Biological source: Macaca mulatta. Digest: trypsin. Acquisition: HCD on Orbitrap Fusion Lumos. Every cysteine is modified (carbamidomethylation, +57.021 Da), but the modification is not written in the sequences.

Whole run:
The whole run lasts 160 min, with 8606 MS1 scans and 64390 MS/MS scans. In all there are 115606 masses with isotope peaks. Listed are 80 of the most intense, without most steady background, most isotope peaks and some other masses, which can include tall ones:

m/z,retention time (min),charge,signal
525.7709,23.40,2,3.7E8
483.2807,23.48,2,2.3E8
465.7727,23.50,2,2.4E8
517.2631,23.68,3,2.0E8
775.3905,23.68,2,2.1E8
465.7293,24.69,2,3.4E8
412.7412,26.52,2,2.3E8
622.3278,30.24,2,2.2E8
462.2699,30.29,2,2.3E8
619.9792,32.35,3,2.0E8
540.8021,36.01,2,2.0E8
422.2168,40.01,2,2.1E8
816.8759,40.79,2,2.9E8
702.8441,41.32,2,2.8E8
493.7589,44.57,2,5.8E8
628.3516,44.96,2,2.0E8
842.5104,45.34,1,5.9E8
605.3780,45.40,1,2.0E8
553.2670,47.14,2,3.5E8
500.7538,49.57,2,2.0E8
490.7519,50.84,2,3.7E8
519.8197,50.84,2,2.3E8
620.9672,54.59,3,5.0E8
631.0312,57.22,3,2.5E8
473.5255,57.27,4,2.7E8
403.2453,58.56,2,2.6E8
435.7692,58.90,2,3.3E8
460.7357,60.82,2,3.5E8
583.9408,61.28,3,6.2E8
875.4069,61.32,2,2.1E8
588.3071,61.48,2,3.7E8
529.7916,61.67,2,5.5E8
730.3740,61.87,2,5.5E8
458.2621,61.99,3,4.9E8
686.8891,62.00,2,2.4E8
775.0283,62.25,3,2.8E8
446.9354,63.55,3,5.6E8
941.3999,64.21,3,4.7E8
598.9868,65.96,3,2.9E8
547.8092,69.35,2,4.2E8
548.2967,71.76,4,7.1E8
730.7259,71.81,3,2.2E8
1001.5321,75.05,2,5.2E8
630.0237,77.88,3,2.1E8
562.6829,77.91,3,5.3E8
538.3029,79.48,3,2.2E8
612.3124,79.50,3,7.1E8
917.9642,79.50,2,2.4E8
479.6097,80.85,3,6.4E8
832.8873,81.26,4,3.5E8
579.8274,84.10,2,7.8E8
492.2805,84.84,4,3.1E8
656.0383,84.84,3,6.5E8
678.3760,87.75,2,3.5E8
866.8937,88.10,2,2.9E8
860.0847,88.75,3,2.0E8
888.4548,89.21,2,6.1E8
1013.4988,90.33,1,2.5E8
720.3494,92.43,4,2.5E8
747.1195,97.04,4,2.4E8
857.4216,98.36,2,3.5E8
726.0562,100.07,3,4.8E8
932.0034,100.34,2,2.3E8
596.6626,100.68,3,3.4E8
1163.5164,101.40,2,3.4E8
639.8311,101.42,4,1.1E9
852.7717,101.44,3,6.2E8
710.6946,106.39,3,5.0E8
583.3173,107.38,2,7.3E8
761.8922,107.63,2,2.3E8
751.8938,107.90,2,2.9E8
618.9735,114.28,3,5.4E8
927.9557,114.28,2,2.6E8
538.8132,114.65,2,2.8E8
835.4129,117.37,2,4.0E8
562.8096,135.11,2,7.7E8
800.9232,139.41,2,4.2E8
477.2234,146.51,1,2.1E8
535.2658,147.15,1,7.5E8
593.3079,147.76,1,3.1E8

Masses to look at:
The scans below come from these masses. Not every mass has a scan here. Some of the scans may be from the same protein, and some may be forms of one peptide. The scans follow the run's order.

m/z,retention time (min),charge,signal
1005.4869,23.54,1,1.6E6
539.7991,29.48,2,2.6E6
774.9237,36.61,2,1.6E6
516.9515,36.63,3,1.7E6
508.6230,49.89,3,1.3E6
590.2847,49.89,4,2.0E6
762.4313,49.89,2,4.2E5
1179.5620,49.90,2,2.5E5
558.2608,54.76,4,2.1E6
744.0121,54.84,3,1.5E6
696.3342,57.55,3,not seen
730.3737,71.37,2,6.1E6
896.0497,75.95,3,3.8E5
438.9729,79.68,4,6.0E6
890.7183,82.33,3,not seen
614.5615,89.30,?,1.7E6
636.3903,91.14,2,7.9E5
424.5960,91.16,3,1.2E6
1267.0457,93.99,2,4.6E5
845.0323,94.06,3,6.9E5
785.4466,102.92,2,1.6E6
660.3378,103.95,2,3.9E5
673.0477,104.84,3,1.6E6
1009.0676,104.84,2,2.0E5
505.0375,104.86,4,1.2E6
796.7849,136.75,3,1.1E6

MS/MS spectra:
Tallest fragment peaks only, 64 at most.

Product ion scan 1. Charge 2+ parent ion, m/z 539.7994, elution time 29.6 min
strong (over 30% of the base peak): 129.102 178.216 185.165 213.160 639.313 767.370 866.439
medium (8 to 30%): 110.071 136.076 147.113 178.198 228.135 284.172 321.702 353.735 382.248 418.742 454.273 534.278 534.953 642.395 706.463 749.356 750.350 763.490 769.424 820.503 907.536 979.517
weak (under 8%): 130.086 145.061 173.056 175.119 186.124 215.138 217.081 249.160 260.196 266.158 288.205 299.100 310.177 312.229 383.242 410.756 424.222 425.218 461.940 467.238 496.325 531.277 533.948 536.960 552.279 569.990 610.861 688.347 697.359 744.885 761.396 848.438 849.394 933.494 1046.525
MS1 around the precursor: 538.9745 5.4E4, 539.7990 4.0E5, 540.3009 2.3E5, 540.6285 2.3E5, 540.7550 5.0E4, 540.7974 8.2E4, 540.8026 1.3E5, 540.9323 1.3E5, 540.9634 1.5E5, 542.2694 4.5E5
Top candidate: VLVQSQNYK
Posterior probability: 0.99
Next best: none in contention
Protein: Complement C3 (LOC714514, A0A1D5QCC0)
Marked peaks:
ion	m/z
y(1)-H2O	129.102
y(1)-NH3	130.086
Y immonium	136.076
y(1)	147.113
a(2)	185.165
b(2)	213.160
int(VQ)	228.135
y(2)	310.177
b(3)	312.229
y(3)	424.222
y(4)	552.279
y(5)	639.313
y(6)-H2O	749.356
y(6)-NH3	750.350
y(6)	767.370
b(7)	769.424
y(7)	866.439
y(8)	979.517

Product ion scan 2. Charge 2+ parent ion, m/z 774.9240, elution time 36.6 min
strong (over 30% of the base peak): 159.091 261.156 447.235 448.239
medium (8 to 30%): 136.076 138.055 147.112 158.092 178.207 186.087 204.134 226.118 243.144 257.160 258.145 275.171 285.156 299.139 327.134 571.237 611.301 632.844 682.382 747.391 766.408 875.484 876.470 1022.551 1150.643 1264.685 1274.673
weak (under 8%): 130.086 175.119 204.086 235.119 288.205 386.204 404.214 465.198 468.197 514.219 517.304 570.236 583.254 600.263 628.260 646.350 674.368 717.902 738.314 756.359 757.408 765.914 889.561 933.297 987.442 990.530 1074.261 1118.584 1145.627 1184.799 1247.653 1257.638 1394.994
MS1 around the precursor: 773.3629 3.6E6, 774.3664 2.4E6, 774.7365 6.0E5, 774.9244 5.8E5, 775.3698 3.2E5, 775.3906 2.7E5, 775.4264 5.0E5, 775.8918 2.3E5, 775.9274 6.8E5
Top candidate: NAVNKFKTELEQK
Posterior probability: 0.99
Next best: none in contention
Protein: Complement C3 (LOC714514, A0A1D5QCC0)
Marked peaks:
ion	m/z
y(1)-NH3	130.086
y(1)	147.112
a(2)	158.092
b(2)	186.087
a(3)	257.160
y(2)-NH3	258.145
y(2)	275.171
b(3)	285.156
y(3)-H2O	386.204
y(3)	404.214
y(4)	517.304
y(10)(2+)	632.844
b(6)	674.368
y(11)(2+)	682.382
y(12)(2+)	717.902
y(6)	747.391
precursor-H2O(2+)	765.914
precursor-NH3(2+)	766.408
y(7)	875.484
y(8)	1022.551
b(10)	1145.627
y(9)	1150.643
y(10)-NH3	1247.653
b(11)-NH3	1257.638
y(10)	1264.685
b(11)	1274.673

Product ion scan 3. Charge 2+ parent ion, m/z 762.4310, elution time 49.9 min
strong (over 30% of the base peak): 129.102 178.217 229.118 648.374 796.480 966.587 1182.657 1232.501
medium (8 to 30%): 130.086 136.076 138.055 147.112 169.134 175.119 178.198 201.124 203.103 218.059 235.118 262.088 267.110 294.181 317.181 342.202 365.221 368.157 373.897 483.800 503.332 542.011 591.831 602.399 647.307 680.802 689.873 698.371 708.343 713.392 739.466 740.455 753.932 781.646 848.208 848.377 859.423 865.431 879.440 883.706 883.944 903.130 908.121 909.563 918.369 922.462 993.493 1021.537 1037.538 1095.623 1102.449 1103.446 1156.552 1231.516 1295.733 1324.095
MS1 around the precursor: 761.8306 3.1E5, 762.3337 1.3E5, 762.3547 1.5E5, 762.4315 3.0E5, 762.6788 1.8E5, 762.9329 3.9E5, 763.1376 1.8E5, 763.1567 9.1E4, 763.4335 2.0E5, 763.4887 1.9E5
Top candidate: VEISEGLGHVSLRK
Posterior probability: 0.99
Next best: none in contention
Protein: Complement C3 (LOC714514, A0A1D5QCC0)
Marked peaks:
ion	m/z
y(1)-H2O	129.102
y(1)-NH3	130.086
y(1)	147.112
a(2)	201.124
b(2)	229.118
b(3)	342.202
y(9)(2+)	483.800
y(4)	503.332
y(11)(2+)	591.831
y(5)	602.399
y(12)(2+)	648.374
y(6)	739.466
y(7)	796.480
y(8)	909.563
b(9)	922.462
y(9)	966.587
b(10)	1021.537
y(10)	1095.623
y(11)	1182.657
y(12)	1295.733

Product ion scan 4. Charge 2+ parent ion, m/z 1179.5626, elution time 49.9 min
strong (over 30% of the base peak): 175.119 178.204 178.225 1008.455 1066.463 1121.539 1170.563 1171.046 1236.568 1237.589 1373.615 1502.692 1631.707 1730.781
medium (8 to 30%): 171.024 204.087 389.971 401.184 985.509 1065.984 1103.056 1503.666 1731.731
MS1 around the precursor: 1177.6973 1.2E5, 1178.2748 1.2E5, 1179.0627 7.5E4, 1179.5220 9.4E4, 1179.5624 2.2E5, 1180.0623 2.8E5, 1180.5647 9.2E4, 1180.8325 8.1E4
Top candidate: KVWDVVEEHDIGCTAGSGKDR
Posterior probability: 0.90
Next best: none in contention
Protein: Complement C3 (LOC714514, A0A1D5QCC0)
Marked peaks:
ion	m/z
y(1)	175.119
int(VWD)	401.184
b(8)	985.509
y(10)	1008.455
y(19)(2+)	1065.984
y(11)	1121.539
precursor-H2O(2+)	1170.563
precursor-NH3(2+)	1171.046
y(12)	1236.568
b(10)	1237.589
y(13)	1373.615
y(15)	1631.707
y(16)	1730.781

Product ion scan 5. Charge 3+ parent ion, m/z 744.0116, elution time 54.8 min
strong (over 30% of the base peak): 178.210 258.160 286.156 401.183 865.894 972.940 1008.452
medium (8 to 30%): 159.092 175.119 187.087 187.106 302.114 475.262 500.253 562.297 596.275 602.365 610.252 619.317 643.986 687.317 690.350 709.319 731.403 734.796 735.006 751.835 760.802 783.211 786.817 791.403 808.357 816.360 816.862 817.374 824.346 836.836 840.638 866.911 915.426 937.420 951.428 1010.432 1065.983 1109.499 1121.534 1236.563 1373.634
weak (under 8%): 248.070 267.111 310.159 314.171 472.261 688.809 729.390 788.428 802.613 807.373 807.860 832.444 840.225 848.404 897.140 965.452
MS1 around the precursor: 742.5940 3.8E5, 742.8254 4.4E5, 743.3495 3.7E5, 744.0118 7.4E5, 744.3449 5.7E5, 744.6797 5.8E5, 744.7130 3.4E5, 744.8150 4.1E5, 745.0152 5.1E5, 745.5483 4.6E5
Relative to scan 4, this peptide measures about 128.10 Da lighter. The peaks in common include that scan's y(1), y(10), y(11), y(12), y(13) and y(19)(2+). Shifted by that mass: scan 4's b(10) to 1109.499 (b(9) here).
Top candidate: VWDVVEEHDIGCTAGSGKDR
Posterior probability: 0.99
Next best: none in contention
Protein: Complement C3 (LOC714514, A0A1D5QCC0)
Marked peaks:
ion	m/z
W immonium	159.092
y(1)	175.119
a(2)	258.160
int(EH)	267.111
b(2)	286.156
int(WD)	302.114
y(6)(2+)	310.159
int(DVV)	314.171
b(3)	401.183
y(4)	475.262
b(4)	500.253
y(5)	562.297
y(6)	619.317
y(13)(2+)	687.317
y(7)	690.350
y(14)(2+)	751.835
y(8)	791.403
y(15)(2+)	816.360
y(15)(2+)+i	816.862
y(16)(2+)	865.894
y(17)(2+)	915.426
y(9)	951.428
y(18)(2+)	972.940
y(10)	1008.452
y(19)(2+)	1065.983
b(9)	1109.499
y(11)	1121.534
y(12)	1236.563
y(13)	1373.634

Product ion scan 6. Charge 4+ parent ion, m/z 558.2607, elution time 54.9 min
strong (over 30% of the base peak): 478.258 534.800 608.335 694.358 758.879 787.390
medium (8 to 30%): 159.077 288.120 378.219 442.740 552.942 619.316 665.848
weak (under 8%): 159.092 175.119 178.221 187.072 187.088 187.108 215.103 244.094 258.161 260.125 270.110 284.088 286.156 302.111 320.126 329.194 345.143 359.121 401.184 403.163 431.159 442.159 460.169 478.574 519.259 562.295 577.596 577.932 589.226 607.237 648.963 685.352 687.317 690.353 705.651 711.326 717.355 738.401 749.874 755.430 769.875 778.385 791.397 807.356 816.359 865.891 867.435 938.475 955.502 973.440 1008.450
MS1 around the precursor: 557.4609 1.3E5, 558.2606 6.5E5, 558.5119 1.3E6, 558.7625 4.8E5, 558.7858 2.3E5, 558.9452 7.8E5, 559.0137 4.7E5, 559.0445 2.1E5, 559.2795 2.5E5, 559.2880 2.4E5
The same neutral mass as scan 5, in a different charge state and at about the same time. Recurring here: that scan's y(5), y(6), y(7), y(8), y(10), y(13)(2+), y(15)(2+) and y(16)(2+).
Top candidate: VWDVVEEHDIGCTAGSGKDR
Posterior probability: 0.90
Next best: none in contention
Protein: Complement C3 (LOC714514, A0A1D5QCC0)
Marked peaks:
ion	m/z
y(4)(3+)	159.092
y(1)	175.119
a(2)	258.161
b(2)	286.156
b(3)	401.184
y(5)	562.295
y(16)(3+)	577.596
y(16)(3+)+i	577.932
y(6)	619.316
y(18)(3+)	648.963
y(13)(2+)	687.317
y(7)	690.353
y(8)	791.397
y(15)-H2O(2+)	807.356
y(15)(2+)	816.359
y(16)(2+)	865.891
y(10)	1008.450

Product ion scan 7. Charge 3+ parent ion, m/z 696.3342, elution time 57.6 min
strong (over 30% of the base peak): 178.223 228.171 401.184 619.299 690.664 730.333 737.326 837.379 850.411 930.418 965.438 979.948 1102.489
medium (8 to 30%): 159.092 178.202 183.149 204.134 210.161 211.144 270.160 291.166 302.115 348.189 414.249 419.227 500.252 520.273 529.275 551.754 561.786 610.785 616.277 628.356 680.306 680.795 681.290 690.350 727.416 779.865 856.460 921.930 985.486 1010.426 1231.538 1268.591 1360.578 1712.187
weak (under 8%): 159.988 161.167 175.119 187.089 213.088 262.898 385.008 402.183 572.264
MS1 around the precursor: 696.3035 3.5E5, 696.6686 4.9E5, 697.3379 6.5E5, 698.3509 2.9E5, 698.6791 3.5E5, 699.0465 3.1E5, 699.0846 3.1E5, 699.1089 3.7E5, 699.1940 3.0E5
Compared with scan 4, the neutral mass is about 271.13 Da lighter. Shifted by that mass: scan 4's y(10) to 737.326 (y(8) here), y(11) to 850.411 (y(9) here), y(12) to 965.438 (y(10) here), y(13) to 1102.489 (y(11) here), y(15) to 1360.578 (y(13) here).
Top candidate: KVWDVVEEHDIGCTAGSGK
Posterior probability: 0.99
Next best: none in contention
Protein: Complement C3 (LOC714514, A0A1D5QCC0)
Marked peaks:
ion	m/z
W immonium	159.092
y(2)	204.134
b(2)-H2O	210.161
b(2)-NH3	211.144
b(2)	228.171
y(3)	291.166
int(WD)	302.115
y(4)	348.189
int(VWD)	401.184
b(3)	414.249
y(5)	419.227
int(VWDV)	500.252
y(6)	520.273
b(4)	529.275
y(11)(2+)	551.754
b(9)(2+)	561.786
b(10)-NH3(2+)	610.785
y(12)(2+)	616.277
b(10)(2+)	619.299
b(5)	628.356
y(7)	680.306
y(13)(2+)	680.795
y(13)(2+)+i	681.290
precursor-NH3(3+)	690.664
b(6)	727.416
y(14)(2+)	730.333
y(8)	737.326
y(15)(2+)	779.865
y(16)(2+)	837.379
y(9)	850.411
b(7)	856.460
y(17)(2+)	930.418
y(10)	965.438
y(18)(2+)	979.948
b(8)	985.486
y(11)	1102.489
y(12)	1231.538
y(13)	1360.578

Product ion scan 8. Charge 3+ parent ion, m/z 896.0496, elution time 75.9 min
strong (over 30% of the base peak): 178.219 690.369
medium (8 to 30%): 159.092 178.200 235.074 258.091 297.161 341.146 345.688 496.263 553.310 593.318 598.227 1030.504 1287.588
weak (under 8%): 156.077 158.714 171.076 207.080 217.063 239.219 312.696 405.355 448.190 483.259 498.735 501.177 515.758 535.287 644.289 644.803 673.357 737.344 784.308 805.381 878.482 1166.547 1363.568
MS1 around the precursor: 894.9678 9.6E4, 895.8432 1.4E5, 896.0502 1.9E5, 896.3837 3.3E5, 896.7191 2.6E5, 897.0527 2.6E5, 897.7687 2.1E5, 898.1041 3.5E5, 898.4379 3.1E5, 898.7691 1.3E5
Top candidate: M(+15.99)STGMDSLASTDWPCPQDPPPSRH
Posterior probability: 0.85
Next best: none in contention
Protein: Complement C3 (LOC714514, A0A1D5QCC0)
Marked peaks:
ion	m/z
y(1)	156.077
W immonium	159.092
b(2)-CH4SO	171.076
a(2)	207.080
b(2)-H2O	217.063
b(2)	235.074
int(PC)	258.091
y(5)(2+)	297.161
int(PQD)	341.146
y(6)(2+)	345.688
y(4)	496.263
int(CPQD)	501.177
y(9)(2+)	515.758
y(5)	593.318
int(PCPQD)	598.227
y(11)(2+)	644.289
y(6)	690.369
y(12)(2+)	737.344
y(9)	1030.504
y(11)	1287.588

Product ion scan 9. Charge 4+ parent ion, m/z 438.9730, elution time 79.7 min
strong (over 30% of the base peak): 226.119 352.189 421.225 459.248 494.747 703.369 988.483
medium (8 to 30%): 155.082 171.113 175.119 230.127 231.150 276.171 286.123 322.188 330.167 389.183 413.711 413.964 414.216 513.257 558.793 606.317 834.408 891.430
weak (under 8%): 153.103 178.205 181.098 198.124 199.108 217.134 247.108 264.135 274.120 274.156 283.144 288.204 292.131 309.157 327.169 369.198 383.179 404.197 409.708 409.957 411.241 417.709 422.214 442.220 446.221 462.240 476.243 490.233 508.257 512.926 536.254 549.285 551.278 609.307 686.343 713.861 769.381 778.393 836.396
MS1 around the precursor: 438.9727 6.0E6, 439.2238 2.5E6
Top candidate: TPQYFKPGMPFHFR
Posterior probability: 0.99
Next best: none in contention
Protein: Complement C3 (LOC714514, A0A1D5QCC0)
Marked peaks:
ion	m/z
int(PG)	155.082
a(2)	171.113
y(1)	175.119
b(2)-H2O	181.098
int(PQ-CO)	198.124
b(2)	199.108
int(PQ)	226.119
y(3)(2+)	230.127
int(QY-CO)	264.135
int(FK)	276.171
int(PGM)	286.123
int(QY)	292.131
b(3)-H2O	309.157
y(2)	322.188
b(3)	327.169
y(8)(3+)	330.167
y(5)(2+)	352.189
int(PGMP)	383.179
int(PQY)	389.183
y(13)(4+)	413.711
y(13)(4+)+i	413.964
int(KPGM)	414.216
y(6)(2+)	417.709
y(3)-NH3	442.220
y(7)(2+)	446.221
y(3)	459.248
a(4)	462.240
y(11)(3+)	476.243
b(4)	490.233
y(8)(2+)	494.747
int(PQYF)	536.254
y(13)(3+)	551.278
y(9)(2+)	558.793
y(4)	606.317
y(5)-NH3	686.343
y(5)	703.369
y(11)(2+)	713.861
y(12)-NH3(2+)	769.381
y(6)	834.408
y(7)	891.430
y(8)	988.483

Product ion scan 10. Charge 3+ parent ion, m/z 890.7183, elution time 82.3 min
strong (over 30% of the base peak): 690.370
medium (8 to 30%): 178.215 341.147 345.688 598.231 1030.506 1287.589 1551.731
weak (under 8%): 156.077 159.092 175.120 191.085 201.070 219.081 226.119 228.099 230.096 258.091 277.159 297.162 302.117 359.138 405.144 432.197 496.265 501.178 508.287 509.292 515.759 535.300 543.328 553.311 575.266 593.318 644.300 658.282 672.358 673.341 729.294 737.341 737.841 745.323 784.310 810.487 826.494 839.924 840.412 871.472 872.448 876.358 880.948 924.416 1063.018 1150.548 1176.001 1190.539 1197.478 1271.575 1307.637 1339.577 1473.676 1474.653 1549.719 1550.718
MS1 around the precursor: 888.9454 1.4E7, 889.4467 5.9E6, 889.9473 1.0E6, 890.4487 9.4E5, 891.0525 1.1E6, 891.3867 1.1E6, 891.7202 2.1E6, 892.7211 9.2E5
Relative to scan 8, this peptide measures about 15.99 Da lighter. The peaks in common include that scan's y(5)(2+), y(6), y(6)(2+), y(9), y(9)(2+), y(11), y(11)(2+) and y(12)(2+). Moved by the same mass: scan 8's b(2) to 219.081.
Top candidate: MSTGMDSLASTDWPCPQDPPPSRH
Posterior probability: 0.90
Next best: none in contention
Protein: Complement C3 (LOC714514, A0A1D5QCC0)
Marked peaks:
ion	m/z
y(1)	156.077
W immonium	159.092
a(2)	191.085
b(2)-H2O	201.070
b(2)	219.081
int(PQ)	226.119
int(PC-CO)	230.096
int(PC)	258.091
y(5)(2+)	297.162
b(3)-H2O	302.117
int(PQD)	341.147
y(6)(2+)	345.688
b(4)-H2O	359.138
int(TGMD)	405.144
y(4)	496.265
int(CPQD)	501.178
y(9)(2+)	515.759
int(PPPSR)	535.300
y(5)	593.318
int(PCPQD)	598.231
y(11)(2+)	644.300
y(6)-H2O	672.358
y(6)-NH3	673.341
y(6)	690.370
y(12)(2+)	737.341
y(12)(2+)+i	737.841
b(9)-H2O	876.358
y(16)(2+)	924.416
y(9)	1030.506
y(10)	1190.539
b(12)	1197.478
y(11)	1287.589
y(12)	1473.676

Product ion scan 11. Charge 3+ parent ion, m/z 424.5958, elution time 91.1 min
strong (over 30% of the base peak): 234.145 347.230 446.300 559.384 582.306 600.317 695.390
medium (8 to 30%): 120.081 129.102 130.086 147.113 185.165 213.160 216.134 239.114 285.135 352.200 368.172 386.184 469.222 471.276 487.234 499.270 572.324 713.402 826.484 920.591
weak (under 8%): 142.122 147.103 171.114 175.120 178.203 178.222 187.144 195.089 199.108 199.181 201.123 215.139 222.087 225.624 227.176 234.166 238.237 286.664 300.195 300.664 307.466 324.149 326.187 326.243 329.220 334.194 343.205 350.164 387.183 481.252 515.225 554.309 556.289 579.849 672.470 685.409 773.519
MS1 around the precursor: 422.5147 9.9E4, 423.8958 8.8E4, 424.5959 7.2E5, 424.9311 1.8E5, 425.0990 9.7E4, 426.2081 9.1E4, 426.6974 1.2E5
Top candidate: ITHFTILVLSK
Posterior probability: 0.99
Next best: none in contention
Protein: Complement C3 (LOC714514, A0A1D5QCC0)
Marked peaks:
ion	m/z
F immonium	120.081
y(1)-H2O	129.102
y(1)-NH3	130.086
y(1)	147.113
int(LV-CO)	185.165
a(2)	187.144
int(IL-CO)	199.181
int(LS)	201.123
int(LV)	213.160
b(2)	215.139
y(2)-H2O	216.134
int(IL)	227.176
y(2)	234.145
int(TH)	239.114
int(HF)	285.135
int(VLS)	300.195
b(5)(2+)	300.664
int(ILV)	326.243
y(3)-H2O	329.220
b(3)-H2O	334.194
y(3)	347.230
b(3)	352.200
int(THF-H2O)	368.172
int(THF)	386.184
y(4)	446.300
a(4)	471.276
b(4)-H2O	481.252
int(THFT)	487.234
b(4)	499.270
y(5)	559.384
a(5)	572.324
y(10)(2+)	579.849
b(5)-H2O	582.306
b(5)	600.317
y(6)	672.470
a(6)	685.409
b(6)-H2O	695.390
b(6)	713.402
y(7)	773.519
b(7)	826.484
y(8)	920.591

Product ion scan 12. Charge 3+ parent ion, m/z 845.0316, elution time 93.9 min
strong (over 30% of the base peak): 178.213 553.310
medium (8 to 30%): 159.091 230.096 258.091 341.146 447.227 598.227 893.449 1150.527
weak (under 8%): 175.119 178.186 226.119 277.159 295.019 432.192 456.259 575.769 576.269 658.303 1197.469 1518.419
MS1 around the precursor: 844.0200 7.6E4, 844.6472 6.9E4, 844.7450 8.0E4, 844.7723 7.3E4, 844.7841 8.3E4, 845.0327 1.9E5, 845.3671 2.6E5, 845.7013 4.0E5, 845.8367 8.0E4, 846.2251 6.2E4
Against scan 10, this peptide measures about 137.06 Da lighter. The peaks in common include scan 10's b(12). Moved by the same mass, divided by the ion's charge: that scan's y(5) to 456.259 (y(4) here), y(6) to 553.310 (y(5) here), y(6)(2+) to 277.159 (y(5)(2+) here), y(9) to 893.449 (y(8) here), y(9)(2+) to 447.227 (y(8)(2+) here).
Top candidate: MSTGMDSLASTDWPCPQDPPPSR
Posterior probability: 0.90
Next best: none in contention
Protein: Complement C3 (LOC714514, A0A1D5QCC0)
Marked peaks:
ion	m/z
W immonium	159.091
y(1)	175.119
int(PQ)	226.119
int(PC-CO)	230.096
int(PC)	258.091
y(5)(2+)	277.159
int(PQD)	341.146
y(8)(2+)	447.227
y(4)	456.259
y(5)	553.310
y(10)(2+)	575.769
y(10)(2+)+i	576.269
int(PCPQD)	598.227
y(8)	893.449
y(10)	1150.527
b(12)	1197.469

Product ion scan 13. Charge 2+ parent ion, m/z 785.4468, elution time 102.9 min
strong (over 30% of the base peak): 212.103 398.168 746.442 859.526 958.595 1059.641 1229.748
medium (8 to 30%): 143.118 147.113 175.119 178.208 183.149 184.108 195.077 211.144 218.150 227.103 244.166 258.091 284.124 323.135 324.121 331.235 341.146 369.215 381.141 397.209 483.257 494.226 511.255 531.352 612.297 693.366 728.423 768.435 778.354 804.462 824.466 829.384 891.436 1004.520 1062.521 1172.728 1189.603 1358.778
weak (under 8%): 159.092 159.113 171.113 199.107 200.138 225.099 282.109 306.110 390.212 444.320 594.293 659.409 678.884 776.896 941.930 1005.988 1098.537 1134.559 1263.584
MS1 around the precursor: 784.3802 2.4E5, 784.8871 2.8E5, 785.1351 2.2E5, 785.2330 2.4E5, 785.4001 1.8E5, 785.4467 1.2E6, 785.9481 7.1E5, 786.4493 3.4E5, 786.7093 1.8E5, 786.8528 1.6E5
Top candidate: NPEGITVISQSLIAK
Posterior probability: 0.99
Next best: none in contention
Protein: Complement C3 (LOC714514, A0A1D5QCC0)
Marked peaks:
ion	m/z
int(GI-CO)	143.118
y(1)	147.113
int(GI)	171.113
a(2)	184.108
b(2)-NH3	195.077
int(PE-CO)	199.107
y(2)-H2O	200.138
b(2)	212.103
y(2)	218.150
int(PE)	227.103
int(PEG)	284.124
b(3)-H2O	323.135
b(3)-NH3	324.121
y(3)	331.235
b(3)	341.146
b(4)-NH3	381.141
int(PEGI)	397.209
b(4)	398.168
y(4)	444.320
a(5)	483.257
b(5)-NH3	494.226
b(5)	511.255
y(5)	531.352
b(6)-H2O	594.293
b(6)	612.297
y(6)	659.409
y(14)(2+)	728.423
y(7)	746.442
y(8)	859.526
y(9)	958.595
y(10)	1059.641
y(11)	1172.728
y(12)	1229.748

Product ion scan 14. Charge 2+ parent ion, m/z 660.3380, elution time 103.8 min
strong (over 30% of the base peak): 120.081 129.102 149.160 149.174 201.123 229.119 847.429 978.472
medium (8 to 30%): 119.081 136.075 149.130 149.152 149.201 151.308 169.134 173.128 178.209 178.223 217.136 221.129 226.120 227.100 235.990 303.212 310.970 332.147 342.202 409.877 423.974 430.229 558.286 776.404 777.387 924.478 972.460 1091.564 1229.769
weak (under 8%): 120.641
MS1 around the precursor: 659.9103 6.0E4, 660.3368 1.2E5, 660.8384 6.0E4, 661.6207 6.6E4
Top candidate: DILMAAFQGPEK
Posterior probability: 0.99
Next best: none in contention
Protein: Complement C3 (LOC714514, A0A1D5QCC0)
Marked peaks:
ion	m/z
F immonium	120.081
y(1)-H2O	129.102
a(2)	201.123
b(2)	229.119
b(3)	342.202
y(4)	430.229
y(5)	558.286
y(7)	776.404
y(8)	847.429
y(9)	978.472
y(10)	1091.564

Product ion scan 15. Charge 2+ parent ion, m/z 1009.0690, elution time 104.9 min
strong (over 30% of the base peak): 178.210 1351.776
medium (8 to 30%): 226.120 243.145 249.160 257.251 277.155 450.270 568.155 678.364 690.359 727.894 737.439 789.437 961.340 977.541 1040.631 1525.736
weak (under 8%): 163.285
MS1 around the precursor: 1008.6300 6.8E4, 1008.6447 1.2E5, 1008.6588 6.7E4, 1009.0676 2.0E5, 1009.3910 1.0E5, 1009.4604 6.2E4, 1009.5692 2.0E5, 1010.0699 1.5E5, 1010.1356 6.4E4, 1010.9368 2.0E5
Top candidate: YIFNKPVDGHALVIFGVK
Posterior probability: 0.90
Next best: none in contention
Protein: Complement C3 (LOC714514, A0A1D5QCC0)
Marked peaks:
ion	m/z
int(NK)	243.145
a(2)	249.160
b(2)	277.155
y(4)	450.270
b(12)(2+)	678.364
b(13)(2+)	727.894
y(10)	1040.631
y(13)	1351.776

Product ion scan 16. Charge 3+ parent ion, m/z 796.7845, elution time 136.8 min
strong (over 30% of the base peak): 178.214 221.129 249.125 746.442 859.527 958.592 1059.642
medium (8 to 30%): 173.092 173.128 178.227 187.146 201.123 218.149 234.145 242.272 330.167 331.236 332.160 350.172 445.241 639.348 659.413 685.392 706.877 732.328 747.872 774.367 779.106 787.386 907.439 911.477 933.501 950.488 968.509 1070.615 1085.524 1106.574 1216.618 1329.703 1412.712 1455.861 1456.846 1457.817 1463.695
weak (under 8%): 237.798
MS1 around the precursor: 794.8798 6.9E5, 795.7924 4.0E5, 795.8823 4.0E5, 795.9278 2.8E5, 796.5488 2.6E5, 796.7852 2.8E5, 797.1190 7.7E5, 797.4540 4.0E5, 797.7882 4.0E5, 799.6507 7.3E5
Relative to scan 13, this peptide measures about 818.45 Da heavier. Shared peaks include that scan's y(2), y(3), y(6), y(7), y(8), y(9) and y(10). Moved by the same mass: scan 13's b(4) to 1216.618 (b(11) here), b(5) to 1329.703 (b(12) here).
Top candidate: TFTLDIKNPEGITVISQSLIAK
Posterior probability: 0.99
Next best: none in contention
Protein: Complement C3 (LOC714514, A0A1D5QCC0)
Marked peaks:
ion	m/z
y(2)-NH3	201.123
y(2)	218.149
a(2)	221.129
b(2)	249.125
int(TLD)	330.167
y(3)	331.236
b(3)-H2O	332.160
b(3)	350.172
b(4)-H2O	445.241
y(6)	659.413
b(13)-H2O(2+)	706.877
y(7)	746.442
y(8)	859.527
b(8)	933.501
y(9)	958.592
y(10)	1059.642
y(20)(2+)	1070.615
b(11)	1216.618
b(12)	1329.703
y(14)	1455.861

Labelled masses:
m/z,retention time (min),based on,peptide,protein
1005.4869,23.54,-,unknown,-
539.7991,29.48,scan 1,VLVQSQNYK,Complement C3 (A0A1D5QCC0)
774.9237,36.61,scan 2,NAVNKFKTELEQK,Complement C3 (A0A1D5QCC0)
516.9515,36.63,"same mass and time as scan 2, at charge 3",NAVNKFKTELEQK,Complement C3 (A0A1D5QCC0)
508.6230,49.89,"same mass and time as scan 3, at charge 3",VEISEGLGHVSLRK,Complement C3 (A0A1D5QCC0)
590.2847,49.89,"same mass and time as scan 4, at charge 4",KVWDVVEEHDIGCTAGSGKDR,Complement C3 (A0A1D5QCC0)
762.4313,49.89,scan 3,VEISEGLGHVSLRK,Complement C3 (A0A1D5QCC0)
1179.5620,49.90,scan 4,KVWDVVEEHDIGCTAGSGKDR,Complement C3 (A0A1D5QCC0)
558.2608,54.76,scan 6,VWDVVEEHDIGCTAGSGKDR,Complement C3 (A0A1D5QCC0)
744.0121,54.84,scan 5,VWDVVEEHDIGCTAGSGKDR,Complement C3 (A0A1D5QCC0)
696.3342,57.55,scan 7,KVWDVVEEHDIGCTAGSGK,Complement C3 (A0A1D5QCC0)
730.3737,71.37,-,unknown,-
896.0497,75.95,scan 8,M(+15.99)STGMDSLASTDWPCPQDPPPSRH,Complement C3 (A0A1D5QCC0)
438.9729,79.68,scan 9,TPQYFKPGMPFHFR,Complement C3 (A0A1D5QCC0)
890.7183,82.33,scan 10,MSTGMDSLASTDWPCPQDPPPSRH,Complement C3 (A0A1D5QCC0)
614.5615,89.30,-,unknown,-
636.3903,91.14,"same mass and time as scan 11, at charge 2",ITHFTILVLSK,Complement C3 (A0A1D5QCC0)
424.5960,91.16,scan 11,ITHFTILVLSK,Complement C3 (A0A1D5QCC0)
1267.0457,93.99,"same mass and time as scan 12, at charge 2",MSTGMDSLASTDWPCPQDPPPSR,Complement C3 (A0A1D5QCC0)
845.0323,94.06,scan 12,MSTGMDSLASTDWPCPQDPPPSR,Complement C3 (A0A1D5QCC0)
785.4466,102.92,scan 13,NPEGITVISQSLIAK,Complement C3 (A0A1D5QCC0)
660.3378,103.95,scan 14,DILMAAFQGPEK,Complement C3 (A0A1D5QCC0)
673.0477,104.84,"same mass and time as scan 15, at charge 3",YIFNKPVDGHALVIFGVK,Complement C3 (A0A1D5QCC0)
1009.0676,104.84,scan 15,YIFNKPVDGHALVIFGVK,Complement C3 (A0A1D5QCC0)
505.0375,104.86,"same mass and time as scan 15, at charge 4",YIFNKPVDGHALVIFGVK,Complement C3 (A0A1D5QCC0)
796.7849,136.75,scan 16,TFTLDIKNPEGITVISQSLIAK,Complement C3 (A0A1D5QCC0)

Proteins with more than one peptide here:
- Scans 1, 2, 3, 4, 5, 6, 7, 8, 9, 10, 11, 12, 13, 14, 15 and 16: 14 peptides of Complement C3 (LOC714514, A0A1D5QCC0). These scans cover residues 258-279, 352-369, 384-409, 451-464, 478-486, 575-585, 705-725, 738-761 and 773-785 of its 1747 residues.